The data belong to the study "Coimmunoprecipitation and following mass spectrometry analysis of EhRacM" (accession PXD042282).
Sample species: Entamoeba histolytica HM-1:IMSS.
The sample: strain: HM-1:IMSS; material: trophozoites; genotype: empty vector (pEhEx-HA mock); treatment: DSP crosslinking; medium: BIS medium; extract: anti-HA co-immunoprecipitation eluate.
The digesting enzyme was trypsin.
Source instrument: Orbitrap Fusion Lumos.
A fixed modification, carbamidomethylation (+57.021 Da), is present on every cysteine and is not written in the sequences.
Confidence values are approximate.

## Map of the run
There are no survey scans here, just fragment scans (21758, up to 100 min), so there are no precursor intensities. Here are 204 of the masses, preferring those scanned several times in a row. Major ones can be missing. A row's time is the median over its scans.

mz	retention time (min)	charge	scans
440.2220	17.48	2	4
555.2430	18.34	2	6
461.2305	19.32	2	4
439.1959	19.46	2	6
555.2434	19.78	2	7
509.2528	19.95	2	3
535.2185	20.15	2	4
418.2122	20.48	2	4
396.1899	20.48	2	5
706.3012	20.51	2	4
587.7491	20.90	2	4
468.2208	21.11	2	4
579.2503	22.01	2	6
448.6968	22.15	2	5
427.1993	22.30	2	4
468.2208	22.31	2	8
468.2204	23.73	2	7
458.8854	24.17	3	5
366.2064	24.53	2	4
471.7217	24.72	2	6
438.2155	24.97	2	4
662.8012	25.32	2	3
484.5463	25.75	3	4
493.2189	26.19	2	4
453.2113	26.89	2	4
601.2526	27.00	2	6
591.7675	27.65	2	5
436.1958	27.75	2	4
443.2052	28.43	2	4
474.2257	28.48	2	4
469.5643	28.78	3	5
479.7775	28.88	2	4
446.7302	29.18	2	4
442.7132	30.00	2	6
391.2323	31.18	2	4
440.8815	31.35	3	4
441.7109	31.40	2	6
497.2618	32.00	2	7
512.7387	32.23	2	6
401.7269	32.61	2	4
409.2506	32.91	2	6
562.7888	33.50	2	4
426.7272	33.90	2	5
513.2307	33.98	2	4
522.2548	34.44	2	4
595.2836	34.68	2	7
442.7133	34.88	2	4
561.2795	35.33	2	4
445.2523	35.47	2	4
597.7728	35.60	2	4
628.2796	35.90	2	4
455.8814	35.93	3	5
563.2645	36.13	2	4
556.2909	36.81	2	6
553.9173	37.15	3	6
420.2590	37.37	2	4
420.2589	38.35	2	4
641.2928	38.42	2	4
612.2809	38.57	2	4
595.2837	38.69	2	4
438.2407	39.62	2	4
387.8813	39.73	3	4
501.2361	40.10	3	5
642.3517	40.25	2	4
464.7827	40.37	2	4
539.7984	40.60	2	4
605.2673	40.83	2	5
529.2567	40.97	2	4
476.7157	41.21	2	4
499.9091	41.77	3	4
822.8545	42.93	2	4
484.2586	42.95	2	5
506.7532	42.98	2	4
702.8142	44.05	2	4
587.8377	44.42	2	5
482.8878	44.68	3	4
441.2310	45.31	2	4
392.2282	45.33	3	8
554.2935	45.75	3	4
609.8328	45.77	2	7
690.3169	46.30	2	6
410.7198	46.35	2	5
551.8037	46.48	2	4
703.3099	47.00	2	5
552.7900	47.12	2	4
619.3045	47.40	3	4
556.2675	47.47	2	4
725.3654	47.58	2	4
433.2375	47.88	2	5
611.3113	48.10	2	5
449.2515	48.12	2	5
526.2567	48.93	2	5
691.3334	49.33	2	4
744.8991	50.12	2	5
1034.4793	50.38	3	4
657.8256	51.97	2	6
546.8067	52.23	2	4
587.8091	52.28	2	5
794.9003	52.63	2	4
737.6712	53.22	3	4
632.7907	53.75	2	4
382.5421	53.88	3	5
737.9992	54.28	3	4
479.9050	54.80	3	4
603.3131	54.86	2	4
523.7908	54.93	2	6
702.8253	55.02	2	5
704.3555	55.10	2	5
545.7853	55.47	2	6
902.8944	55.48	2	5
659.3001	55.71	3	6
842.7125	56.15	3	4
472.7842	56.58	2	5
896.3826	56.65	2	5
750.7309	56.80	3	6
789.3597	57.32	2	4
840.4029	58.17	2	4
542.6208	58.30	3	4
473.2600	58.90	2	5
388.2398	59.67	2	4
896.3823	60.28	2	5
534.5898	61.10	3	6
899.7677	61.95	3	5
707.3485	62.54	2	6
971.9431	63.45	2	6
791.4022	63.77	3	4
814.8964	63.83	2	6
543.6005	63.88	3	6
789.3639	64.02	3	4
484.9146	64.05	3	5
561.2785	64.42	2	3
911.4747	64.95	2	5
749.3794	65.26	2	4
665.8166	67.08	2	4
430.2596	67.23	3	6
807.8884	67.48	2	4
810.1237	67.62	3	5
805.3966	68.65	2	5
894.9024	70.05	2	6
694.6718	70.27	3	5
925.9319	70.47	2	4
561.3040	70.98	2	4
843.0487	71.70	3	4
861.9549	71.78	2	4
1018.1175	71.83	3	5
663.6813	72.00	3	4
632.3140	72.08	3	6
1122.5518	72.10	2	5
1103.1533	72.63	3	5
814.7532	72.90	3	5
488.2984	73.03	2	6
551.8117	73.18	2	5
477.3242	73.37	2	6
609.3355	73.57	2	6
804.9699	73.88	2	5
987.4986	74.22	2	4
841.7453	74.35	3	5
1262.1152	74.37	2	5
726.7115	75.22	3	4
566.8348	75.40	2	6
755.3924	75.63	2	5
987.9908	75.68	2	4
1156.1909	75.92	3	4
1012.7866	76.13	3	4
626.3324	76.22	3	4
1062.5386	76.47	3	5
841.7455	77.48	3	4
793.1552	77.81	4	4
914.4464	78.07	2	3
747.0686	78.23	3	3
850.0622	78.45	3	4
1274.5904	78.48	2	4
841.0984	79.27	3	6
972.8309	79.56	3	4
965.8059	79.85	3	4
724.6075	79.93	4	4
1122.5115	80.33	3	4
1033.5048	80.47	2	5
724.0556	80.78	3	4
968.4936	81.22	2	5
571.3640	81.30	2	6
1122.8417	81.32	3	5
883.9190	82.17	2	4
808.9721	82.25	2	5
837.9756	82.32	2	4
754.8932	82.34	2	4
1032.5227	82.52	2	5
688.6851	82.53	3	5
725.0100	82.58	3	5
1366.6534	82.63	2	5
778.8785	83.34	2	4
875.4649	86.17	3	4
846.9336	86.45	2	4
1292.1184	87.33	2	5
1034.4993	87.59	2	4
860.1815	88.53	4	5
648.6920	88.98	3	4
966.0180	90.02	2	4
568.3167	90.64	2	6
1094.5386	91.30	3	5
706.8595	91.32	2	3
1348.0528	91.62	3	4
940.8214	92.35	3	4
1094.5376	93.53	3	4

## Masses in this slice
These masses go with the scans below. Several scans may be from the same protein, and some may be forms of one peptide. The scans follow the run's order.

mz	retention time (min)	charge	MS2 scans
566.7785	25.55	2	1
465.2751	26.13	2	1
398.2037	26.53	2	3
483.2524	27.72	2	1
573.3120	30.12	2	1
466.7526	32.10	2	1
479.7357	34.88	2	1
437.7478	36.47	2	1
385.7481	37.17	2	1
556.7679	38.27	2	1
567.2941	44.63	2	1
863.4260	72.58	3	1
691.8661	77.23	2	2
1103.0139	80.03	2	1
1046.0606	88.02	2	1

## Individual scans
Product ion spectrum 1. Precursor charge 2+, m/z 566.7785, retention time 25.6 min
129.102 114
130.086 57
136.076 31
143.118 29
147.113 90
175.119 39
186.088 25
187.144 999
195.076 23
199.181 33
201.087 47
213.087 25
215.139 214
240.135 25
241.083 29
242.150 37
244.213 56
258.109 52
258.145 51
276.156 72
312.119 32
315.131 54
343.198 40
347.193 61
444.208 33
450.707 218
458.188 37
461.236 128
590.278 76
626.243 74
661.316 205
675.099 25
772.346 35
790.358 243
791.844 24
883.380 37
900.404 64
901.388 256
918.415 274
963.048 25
Call: TLQEAENAEK (very strong)
Protein: Uncharacterized protein (EHI_093740, C4LYG5)
Fragment assignments: {"a2": 187.144, "y8": 918.415, "y8-NH3": 901.388, "y7": 790.358, "y8-H2O(2+)": 450.707, "b2": 215.139, "y6": 661.316, "y4": 461.236, "y1-H2O": 129.102, "y1": 147.113, "y5": 590.278, "y2": 276.156, "y8-H2O": 900.404, "y3": 347.193, "y1-NH3": 130.086, "int AEN": 315.131, "int QE": 258.109, "y2-H2O": 258.145, "int EA": 201.087, "b3": 343.198, "int QEAE": 458.188, "int LQ": 242.150, "y7-H2O": 772.346, "y4-NH3": 444.208, "int NA": 186.088}

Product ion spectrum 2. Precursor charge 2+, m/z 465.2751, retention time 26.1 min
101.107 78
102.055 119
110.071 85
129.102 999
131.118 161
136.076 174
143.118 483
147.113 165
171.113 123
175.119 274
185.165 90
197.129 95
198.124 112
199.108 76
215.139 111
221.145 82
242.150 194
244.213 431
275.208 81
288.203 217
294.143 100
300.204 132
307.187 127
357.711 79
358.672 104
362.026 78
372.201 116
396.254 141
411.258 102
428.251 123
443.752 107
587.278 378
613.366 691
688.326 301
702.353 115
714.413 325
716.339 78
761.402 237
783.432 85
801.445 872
Call: KSTPVELR (very strong)
Protein: Leukocyte-endothelial cell adhesion molecule 3, putative (EHI_201200, C4M6P9)
Fragment assignments: {"y7": 801.445, "y5": 613.366, "y6": 714.413, "y1": 175.119, "y2": 288.203, "y5(2+)": 307.187, "immonium E": 102.055, "b2-H2O": 198.124, "y7-H2O": 783.432, "y6(2+)": 357.711, "a1": 101.107, "b2-NH3": 199.108}

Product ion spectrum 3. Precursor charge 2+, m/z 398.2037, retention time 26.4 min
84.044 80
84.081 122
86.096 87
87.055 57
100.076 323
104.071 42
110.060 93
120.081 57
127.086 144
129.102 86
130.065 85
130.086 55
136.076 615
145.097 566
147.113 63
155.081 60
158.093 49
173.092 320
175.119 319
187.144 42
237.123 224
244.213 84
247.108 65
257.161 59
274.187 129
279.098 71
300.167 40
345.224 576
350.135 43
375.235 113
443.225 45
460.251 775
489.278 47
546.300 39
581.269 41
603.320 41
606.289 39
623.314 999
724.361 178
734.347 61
Call: ATYDAVR (very strong)
Protein: Small ribosomal subunit protein uS5 (EHI_020280, C4M7U0)
Fragment assignments: {"y5": 623.314, "y4": 460.251, "immonium Y": 136.076, "y3": 345.224, "a2": 145.097, "b2": 173.092, "y1": 175.119, "y6": 724.361, "y2": 274.187, "int YD": 279.098, "b2-H2O": 155.081, "y2-NH3": 257.161, "y1-NH3": 158.093, "y4-NH3": 443.225, "int YDA": 350.135, "y5-NH3": 606.289}
Further peaks fit a co-eluting peptide: M[Oxidation]KWEGGNTVR (3+, m/z 398.53): y3 375.235, y4 489.278, y5 546.300, y6 603.320

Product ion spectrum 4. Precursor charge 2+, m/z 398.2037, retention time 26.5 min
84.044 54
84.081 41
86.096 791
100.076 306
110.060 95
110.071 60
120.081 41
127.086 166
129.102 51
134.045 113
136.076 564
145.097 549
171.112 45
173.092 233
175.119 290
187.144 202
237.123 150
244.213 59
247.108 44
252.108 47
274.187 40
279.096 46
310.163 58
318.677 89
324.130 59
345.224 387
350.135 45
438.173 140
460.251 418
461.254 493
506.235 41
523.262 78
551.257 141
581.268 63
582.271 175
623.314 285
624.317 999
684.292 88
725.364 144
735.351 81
Same precursor as scan 3 and at about the same time. Recurring here: that scan's b2, y1, y2, y3, y4 and y5.
Call: ATYDAVR (very strong)
Protein: Small ribosomal subunit protein uS5 (EHI_020280, C4M7U0)
Fragment assignments: {"immonium Y": 136.076, "a2": 145.097, "y4": 460.251, "y3": 345.224, "y1": 175.119, "y5": 623.314, "b2": 173.092, "int YDA": 350.135, "y2": 274.187}

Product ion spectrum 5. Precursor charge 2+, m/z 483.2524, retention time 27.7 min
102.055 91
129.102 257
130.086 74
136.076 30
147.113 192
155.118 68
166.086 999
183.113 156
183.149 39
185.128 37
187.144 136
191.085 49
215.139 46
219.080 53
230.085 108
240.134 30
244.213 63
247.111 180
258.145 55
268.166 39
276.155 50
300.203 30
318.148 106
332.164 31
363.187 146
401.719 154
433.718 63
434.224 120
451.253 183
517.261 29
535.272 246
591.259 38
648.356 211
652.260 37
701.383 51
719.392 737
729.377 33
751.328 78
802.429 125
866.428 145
Call: VM[Oxidation]ALTASEK (very strong)
Protein: Leukocyte-endothelial cell adhesion molecule 3, putative (EHI_201200, C4M6P9)
Fragment assignments: {"y7": 719.392, "y1-H2O": 129.102, "y5": 535.272, "y6": 648.356, "y1": 147.113, "parent-CH4SO(2+)": 451.253, "b2": 247.111, "b2-CH4SO": 183.113, "y8-CH4SO(2+)": 401.719, "y3": 363.187, "y8": 866.428, "int LT-CO": 187.144, "y8-CH4SO": 802.429, "y4": 434.224, "b3": 318.148, "immonium E": 102.055, "y1-NH3": 130.086, "y8(2+)": 433.718, "y2-H2O": 258.145, "int M[Oxidation]A": 219.080, "y7-H2O": 701.383, "y2": 276.155, "int M[Oxidation]A-CO": 191.085, "int LT": 215.139, "int AL": 185.128, "int M[Oxidation]AL": 332.164, "y5-H2O": 517.261}

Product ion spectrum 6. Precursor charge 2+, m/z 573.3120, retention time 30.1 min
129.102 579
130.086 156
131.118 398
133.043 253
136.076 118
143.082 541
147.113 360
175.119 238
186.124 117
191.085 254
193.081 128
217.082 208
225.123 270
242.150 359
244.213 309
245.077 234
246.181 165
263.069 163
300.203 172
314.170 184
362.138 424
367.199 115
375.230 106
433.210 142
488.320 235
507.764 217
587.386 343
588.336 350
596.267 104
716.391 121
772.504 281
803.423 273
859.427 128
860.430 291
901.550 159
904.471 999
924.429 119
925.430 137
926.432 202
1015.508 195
Call: IQTSQGGVEVK (very strong)
Protein: Uncharacterized protein (EHI_093740, C4LYG5)
Fragment assignments: {"y9": 904.471, "y1-H2O": 129.102, "y1": 147.113, "b2": 242.150, "y6": 588.336, "y8": 803.423, "b2-NH3": 225.123, "y10-H2O(2+)": 507.764, "y10-NH3": 1015.508, "y2": 246.181, "y1-NH3": 130.086, "y7": 716.391}

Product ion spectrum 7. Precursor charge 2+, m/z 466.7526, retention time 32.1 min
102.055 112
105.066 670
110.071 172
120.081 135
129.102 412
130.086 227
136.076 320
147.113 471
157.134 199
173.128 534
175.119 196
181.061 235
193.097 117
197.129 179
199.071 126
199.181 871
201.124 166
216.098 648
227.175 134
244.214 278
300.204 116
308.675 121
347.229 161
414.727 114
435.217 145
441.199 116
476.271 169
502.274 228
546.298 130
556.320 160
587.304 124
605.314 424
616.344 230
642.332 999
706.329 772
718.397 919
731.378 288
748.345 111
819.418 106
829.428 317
Call: LIGM[Oxidation]GNVGR (very strong)
Protein: non-specific serine/threonine protein kinase (EHI_044640, C4LT85)
Fragment assignments: {"y7-CH4SO": 642.332, "a2": 199.181, "y7": 706.329, "y5": 502.274, "y1": 175.119, "b2": 227.175, "y8": 819.418}
Further peaks fit a co-eluting peptide: SQIEESIK (2+, m/z 467.25): y1 147.113, b2 216.098, y3 347.229, y4 476.271, y5 605.314, y6 718.397

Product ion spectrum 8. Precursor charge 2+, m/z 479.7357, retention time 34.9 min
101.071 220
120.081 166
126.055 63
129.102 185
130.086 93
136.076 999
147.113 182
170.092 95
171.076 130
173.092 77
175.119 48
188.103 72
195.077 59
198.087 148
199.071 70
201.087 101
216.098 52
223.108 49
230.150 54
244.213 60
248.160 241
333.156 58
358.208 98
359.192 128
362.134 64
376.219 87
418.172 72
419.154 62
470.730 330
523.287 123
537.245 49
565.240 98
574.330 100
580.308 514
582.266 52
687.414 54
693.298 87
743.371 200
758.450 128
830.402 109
Call: QSYGFQTK (very strong)
Protein: Small ribosomal subunit protein uS5 (EHI_020280, C4M7U0)
Fragment assignments: {"immonium Y": 136.076, "y5": 580.308, "parent-H2O(2+)": 470.730, "y2": 248.160, "a1": 101.071, "y6": 743.371, "y1-H2O": 129.102, "y1": 147.113, "immonium F": 120.081, "b2-H2O": 198.087, "y3-NH3": 359.192, "y4": 523.287, "y7": 830.402, "b5-H2O": 565.240, "y3-H2O": 358.208, "y1-NH3": 130.086, "y3": 376.219, "b6-H2O": 693.298, "a2": 188.103, "b4-H2O": 418.172, "b2-NH3": 199.071, "b3-NH3": 362.134, "b4-NH3": 419.154, "int GFQ": 333.156, "y2-H2O": 230.150, "b2": 216.098}

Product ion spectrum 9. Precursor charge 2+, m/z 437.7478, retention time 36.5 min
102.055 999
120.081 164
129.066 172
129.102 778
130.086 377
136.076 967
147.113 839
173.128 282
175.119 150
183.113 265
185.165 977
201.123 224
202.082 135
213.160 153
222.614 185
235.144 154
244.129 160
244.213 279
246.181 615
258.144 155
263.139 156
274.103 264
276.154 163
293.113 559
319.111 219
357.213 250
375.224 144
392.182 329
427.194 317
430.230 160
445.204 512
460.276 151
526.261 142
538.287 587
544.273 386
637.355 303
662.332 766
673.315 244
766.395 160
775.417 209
Call: VISDALEK (very strong)
Protein: Uncharacterized protein (EHI_093740, C4LYG5)
Fragment assignments: {"immonium E": 102.055, "a2": 185.165, "y1": 147.113, "y1-H2O": 129.102, "y6": 662.332, "y1-NH3": 130.086, "int SDA": 274.103, "y7": 775.417, "y2": 276.154, "y2-H2O": 258.144, "b2": 213.160, "y4": 460.276}
Further peaks fit a co-eluting peptide: KDGGSVEVYEVK (3+, m/z 437.23): b2 244.129, y2 246.181, y3 375.224, b5 445.204, y4 538.287, b6 544.273, y5 637.355, b7 673.315, y6 766.395

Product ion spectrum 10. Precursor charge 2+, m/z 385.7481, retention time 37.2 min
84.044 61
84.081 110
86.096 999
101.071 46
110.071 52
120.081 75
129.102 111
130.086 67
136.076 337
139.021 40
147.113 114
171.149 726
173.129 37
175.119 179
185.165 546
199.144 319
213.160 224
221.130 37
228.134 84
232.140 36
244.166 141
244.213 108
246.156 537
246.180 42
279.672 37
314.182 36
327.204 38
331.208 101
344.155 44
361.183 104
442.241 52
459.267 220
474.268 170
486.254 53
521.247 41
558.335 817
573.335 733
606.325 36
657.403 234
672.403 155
Call: IVVQVGR (very strong)
Protein: Leukocyte-endothelial cell adhesion molecule 3, putative (EHI_201200, C4M6P9)
Fragment assignments: {"immonium L/I": 86.096, "y5": 558.335, "a2": 185.165, "y6": 657.403, "b2": 213.160, "y4": 459.267, "y1": 175.119, "y3": 331.208, "int VQ": 228.134, "immonium Q-NH3": 84.044, "y4-NH3": 442.241, "immonium Q": 101.071, "int VVQ": 327.204, "y5(2+)": 279.672, "y3-NH3": 314.182, "y2": 232.140}
Further peaks fit a co-eluting peptide: VVVIDAR (2+, m/z 386.24): b2 199.144, y2 246.156, y3 361.183, y4 474.268, y5 573.335, y6 672.403

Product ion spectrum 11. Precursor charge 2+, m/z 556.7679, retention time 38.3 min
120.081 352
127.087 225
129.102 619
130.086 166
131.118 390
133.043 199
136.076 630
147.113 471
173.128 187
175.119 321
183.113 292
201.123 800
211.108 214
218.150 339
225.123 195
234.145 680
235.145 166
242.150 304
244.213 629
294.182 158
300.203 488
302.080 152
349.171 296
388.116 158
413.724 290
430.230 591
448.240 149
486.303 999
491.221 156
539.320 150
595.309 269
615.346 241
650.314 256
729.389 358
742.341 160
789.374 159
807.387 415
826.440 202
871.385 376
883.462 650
Call: IQEM[Oxidation]FVDSK (very strong)
Protein: Uncharacterized protein (EHI_093740, C4LYG5)
Fragment assignments: {"y2": 234.145, "y1-H2O": 129.102, "y4-H2O": 430.230, "y1": 147.113, "y7-CH4SO": 807.387, "y7": 871.385, "immonium F": 120.081, "b2": 242.150, "y3": 349.171, "y5": 595.309, "b2-NH3": 225.123, "y1-NH3": 130.086, "y6": 742.341, "y8-H2O(2+)": 491.221, "y4": 448.240}
Further peaks fit a co-eluting peptide: EVGPNEPLTR (2+, m/z 556.29): y1 175.119, y4 486.303, y5 615.346, y6 729.389, y7 826.440, y8 883.462

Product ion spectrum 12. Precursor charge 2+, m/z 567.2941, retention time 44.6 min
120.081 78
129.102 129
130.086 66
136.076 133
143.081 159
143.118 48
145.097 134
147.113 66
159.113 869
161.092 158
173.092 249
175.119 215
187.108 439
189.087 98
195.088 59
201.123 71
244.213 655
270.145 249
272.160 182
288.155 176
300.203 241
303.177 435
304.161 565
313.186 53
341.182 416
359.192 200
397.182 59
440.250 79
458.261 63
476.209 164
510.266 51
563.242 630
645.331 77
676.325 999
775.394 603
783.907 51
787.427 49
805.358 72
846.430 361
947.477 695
Call: SVTAVLSGDER (very strong)
Protein: Leukocyte-endothelial cell adhesion molecule 3, putative (EHI_201200, C4M6P9)
Fragment assignments: {"y6": 676.325, "a2": 159.113, "y9": 947.477, "y5": 563.242, "y7": 775.394, "y2": 304.161, "b2": 187.108, "b4-H2O": 341.182, "y8": 846.430, "int TA": 173.092, "b3-H2O": 270.145, "y1": 175.119, "b4": 359.192, "int VTA": 272.160, "b3": 288.155, "y4": 476.209, "int TA-CO": 145.097, "b5-H2O": 440.250, "int VT": 201.123, "b5": 458.261}

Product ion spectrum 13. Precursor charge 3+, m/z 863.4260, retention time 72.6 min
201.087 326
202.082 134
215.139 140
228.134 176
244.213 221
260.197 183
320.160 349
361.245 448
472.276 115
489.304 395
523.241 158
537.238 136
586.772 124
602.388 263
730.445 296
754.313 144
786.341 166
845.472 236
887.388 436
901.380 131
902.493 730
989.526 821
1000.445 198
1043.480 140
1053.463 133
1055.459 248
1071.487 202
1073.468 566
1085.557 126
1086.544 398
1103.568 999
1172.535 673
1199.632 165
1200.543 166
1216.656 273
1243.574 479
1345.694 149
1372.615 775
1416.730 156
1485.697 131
Call: TAFVDDHTWVAELNSGDQLQTIK (very strong)
Protein: Leukocyte-endothelial cell adhesion molecule 3, putative (EHI_201200, C4M6P9)
Fragment assignments: {"y10": 1103.568, "y9": 989.526, "b12": 1372.615, "y8": 902.493, "b10": 1172.535, "b9": 1073.468, "b11": 1243.574, "y3": 361.245, "b8": 887.388, "y10-NH3": 1086.544, "y4": 489.304, "b3": 320.160, "int AE": 201.087, "y6": 730.445, "y11": 1216.656, "y5": 602.388, "b9-H2O": 1055.459, "y7": 845.472, "y2": 260.197, "int LN": 228.134, "b7": 786.341, "y11-NH3": 1199.632, "y13": 1416.730, "y12": 1345.694, "int TI": 215.139, "b9(2+)": 537.238, "int NS": 202.082, "b13": 1485.697, "y10-H2O": 1085.557, "b10(2+)": 586.772, "y4-NH3": 472.276}

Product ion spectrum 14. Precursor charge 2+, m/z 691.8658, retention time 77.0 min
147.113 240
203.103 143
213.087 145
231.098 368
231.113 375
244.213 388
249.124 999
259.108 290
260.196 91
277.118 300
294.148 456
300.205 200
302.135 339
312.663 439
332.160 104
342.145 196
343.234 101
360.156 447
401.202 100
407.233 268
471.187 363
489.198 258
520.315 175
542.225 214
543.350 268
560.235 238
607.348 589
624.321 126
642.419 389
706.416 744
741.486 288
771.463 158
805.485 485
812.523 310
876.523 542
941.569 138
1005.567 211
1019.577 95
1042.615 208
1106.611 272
Call: EFTEAVVSLLM[Oxidation]K (very strong)
Protein: Leukocyte-endothelial cell adhesion molecule 3, putative (EHI_201200, C4M6P9)
Fragment assignments: {"a2": 249.124, "y6": 706.416, "y5": 607.348, "y8": 876.523, "y7": 805.485, "y2": 294.148, "b3-H2O": 360.156, "y6-CH4SO": 642.419, "int TE": 231.098, "int TEA": 302.135, "y8-CH4SO": 812.523, "b2": 277.118, "b2-H2O": 259.108, "y7-CH4SO": 741.486, "y10": 1106.611, "y5-CH4SO": 543.350, "y3": 407.233, "b4-H2O": 489.198, "y1": 147.113, "b5-H2O": 560.235, "y9": 1005.567, "y10-CH4SO": 1042.615, "y4": 520.315, "int TE-H2O": 213.087, "int TE-CO": 203.103, "y9-CH4SO": 941.569, "y3-CH4SO": 343.234, "int TEAV": 401.202}

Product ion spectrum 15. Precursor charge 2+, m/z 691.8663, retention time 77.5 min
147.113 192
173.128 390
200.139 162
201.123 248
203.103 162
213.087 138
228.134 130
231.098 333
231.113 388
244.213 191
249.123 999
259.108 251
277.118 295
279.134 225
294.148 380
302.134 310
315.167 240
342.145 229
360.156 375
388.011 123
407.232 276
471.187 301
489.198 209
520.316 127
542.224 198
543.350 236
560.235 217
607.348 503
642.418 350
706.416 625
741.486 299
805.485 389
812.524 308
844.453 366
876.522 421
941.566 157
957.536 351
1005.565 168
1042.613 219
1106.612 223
Same precursor as scan 14 and at about the same time. Recurring here: scan 14's y3, y4, y5, y6, y7, y8, y9 and y10.
Call: EFTEAVVSLLM[Oxidation]K (very strong)
Protein: Leukocyte-endothelial cell adhesion molecule 3, putative (EHI_201200, C4M6P9)
Fragment assignments: {"a2": 249.123, "y6": 706.416, "y5": 607.348, "y8": 876.522, "int SL-CO": 173.128, "y7": 805.485, "y2": 294.148, "b3-H2O": 360.156, "y6-CH4SO": 642.418, "int TE": 231.098, "int TEA": 302.134, "y8-CH4SO": 812.524, "y7-CH4SO": 741.486, "b2": 277.118, "y3": 407.232, "b2-H2O": 259.108, "int SL": 201.123, "y5-CH4SO": 543.350, "y10": 1106.612, "y10-CH4SO": 1042.613, "b5-H2O": 560.235, "b4-H2O": 489.198, "y1": 147.113, "y9": 1005.565, "int TE-CO": 203.103, "y9-CH4SO": 941.566, "int TE-H2O": 213.087, "y4": 520.316}

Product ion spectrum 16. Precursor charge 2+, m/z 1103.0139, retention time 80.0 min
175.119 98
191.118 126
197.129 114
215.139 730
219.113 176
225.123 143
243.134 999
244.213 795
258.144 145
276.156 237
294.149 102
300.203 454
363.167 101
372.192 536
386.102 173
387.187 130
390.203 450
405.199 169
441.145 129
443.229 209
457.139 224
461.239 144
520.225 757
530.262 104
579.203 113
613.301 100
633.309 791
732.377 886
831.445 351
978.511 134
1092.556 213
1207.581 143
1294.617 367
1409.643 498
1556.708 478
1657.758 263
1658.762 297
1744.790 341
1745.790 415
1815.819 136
Call: ELFASTFDSDNFVVIDEEK (very strong)
Protein: Leukocyte-endothelial cell adhesion molecule 3, putative (EHI_201200, C4M6P9)
Fragment assignments: {"b2": 243.134, "y6": 732.377, "y5": 633.309, "y4": 520.225, "a2": 215.139, "b3-H2O": 372.192, "y12": 1409.643, "y13": 1556.708, "b3": 390.203, "y15 isotope": 1745.790, "y11": 1294.617, "y7": 831.445, "y15": 1744.790, "y14 isotope": 1658.762, "y14": 1657.758, "y2": 276.156, "y9": 1092.556, "b4-H2O": 443.229, "int FA": 219.113, "y3": 405.199, "y2-H2O": 258.144, "b4": 461.239, "y10": 1207.581, "b2-H2O": 225.123, "y16": 1815.819, "y8": 978.511, "y3-H2O": 387.187, "int FA-CO": 191.118, "b5-H2O": 530.262}

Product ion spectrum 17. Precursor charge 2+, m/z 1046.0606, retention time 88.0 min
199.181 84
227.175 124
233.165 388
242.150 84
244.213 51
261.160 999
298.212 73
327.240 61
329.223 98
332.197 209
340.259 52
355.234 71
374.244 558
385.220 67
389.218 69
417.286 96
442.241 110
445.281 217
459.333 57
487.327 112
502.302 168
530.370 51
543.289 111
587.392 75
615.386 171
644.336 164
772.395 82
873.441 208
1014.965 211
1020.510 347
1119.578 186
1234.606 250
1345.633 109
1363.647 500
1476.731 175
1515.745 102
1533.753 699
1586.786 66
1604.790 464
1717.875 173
Call: FLILAGIEDVFTQTTGHTK (very strong)
Protein: Small ribosomal subunit protein uS5 (EHI_020280, C4M7U0)
Fragment assignments: {"b2": 261.160, "y14": 1533.753, "b3": 374.244, "y12": 1363.647, "y15": 1604.790, "a2": 233.165, "y9": 1020.510, "y11": 1234.606, "y8": 873.441, "y10": 1119.578, "y13": 1476.731, "y16": 1717.875, "b6": 615.386, "y6": 644.336, "int LI": 227.175, "b4": 487.327, "y5": 543.289, "y4": 442.241, "y12-H2O": 1345.633, "y14-H2O": 1515.745, "int LI-CO": 199.181, "int LAG": 242.150, "y7": 772.395, "a6": 587.392, "int ILA": 298.212, "int ILAG": 355.234, "y3": 385.220, "y15-H2O": 1586.786, "a4": 459.333, "int LIL": 340.259}

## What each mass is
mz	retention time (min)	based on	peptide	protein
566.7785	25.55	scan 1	TLQEAENAEK	Uncharacterized protein (C4LYG5)
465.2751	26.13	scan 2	KSTPVELR	Leukocyte-endothelial cell adhesion molecule 3, putative (C4M6P9)
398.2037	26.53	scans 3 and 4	ATYDAVR	Small ribosomal subunit protein uS5 (C4M7U0)
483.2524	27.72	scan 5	VM[Oxidation]ALTASEK	Leukocyte-endothelial cell adhesion molecule 3, putative (C4M6P9)
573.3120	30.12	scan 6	IQTSQGGVEVK	Uncharacterized protein (C4LYG5)
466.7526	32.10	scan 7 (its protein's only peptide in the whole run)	LIGM[Oxidation]GNVGR	non-specific serine/threonine protein kinase (C4LT85) (rests on one peptide)
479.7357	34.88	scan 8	QSYGFQTK	Small ribosomal subunit protein uS5 (C4M7U0)
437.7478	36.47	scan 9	VISDALEK	Uncharacterized protein (C4LYG5)
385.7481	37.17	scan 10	IVVQVGR	Leukocyte-endothelial cell adhesion molecule 3, putative (C4M6P9)
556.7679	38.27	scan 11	IQEM[Oxidation]FVDSK	Uncharacterized protein (C4LYG5)
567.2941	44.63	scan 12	SVTAVLSGDER	Leukocyte-endothelial cell adhesion molecule 3, putative (C4M6P9)
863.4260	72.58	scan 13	TAFVDDHTWVAELNSGDQLQTIK	Leukocyte-endothelial cell adhesion molecule 3, putative (C4M6P9)
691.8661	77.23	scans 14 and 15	EFTEAVVSLLM[Oxidation]K	Leukocyte-endothelial cell adhesion molecule 3, putative (C4M6P9)
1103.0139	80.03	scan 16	ELFASTFDSDNFVVIDEEK	Leukocyte-endothelial cell adhesion molecule 3, putative (C4M6P9)
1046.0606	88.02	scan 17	FLILAGIEDVFTQTTGHTK	Small ribosomal subunit protein uS5 (C4M7U0)

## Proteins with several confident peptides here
- Scans 1, 6, 9 and 11: 4 peptides of Uncharacterized protein (EHI_093740, C4LYG5). These scans cover residues 152-161, 200-210, 253-261 and 267-274 of its 329 residues.
- Scans 2, 5, 10, 12, 13, 14, 15 and 16: 7 peptides of Leukocyte-endothelial cell adhesion molecule 3, putative (EHI_201200, C4M6P9). These scans cover residues 8-68, 199-205, 212-220 and 226-237 of its 312 residues.
- Scans 3, 4, 8 and 17: 3 peptides of Small ribosomal subunit protein uS5 (EHI_020280, C4M7U0). These scans cover residues 189-207 and 215-229 of its 255 residues.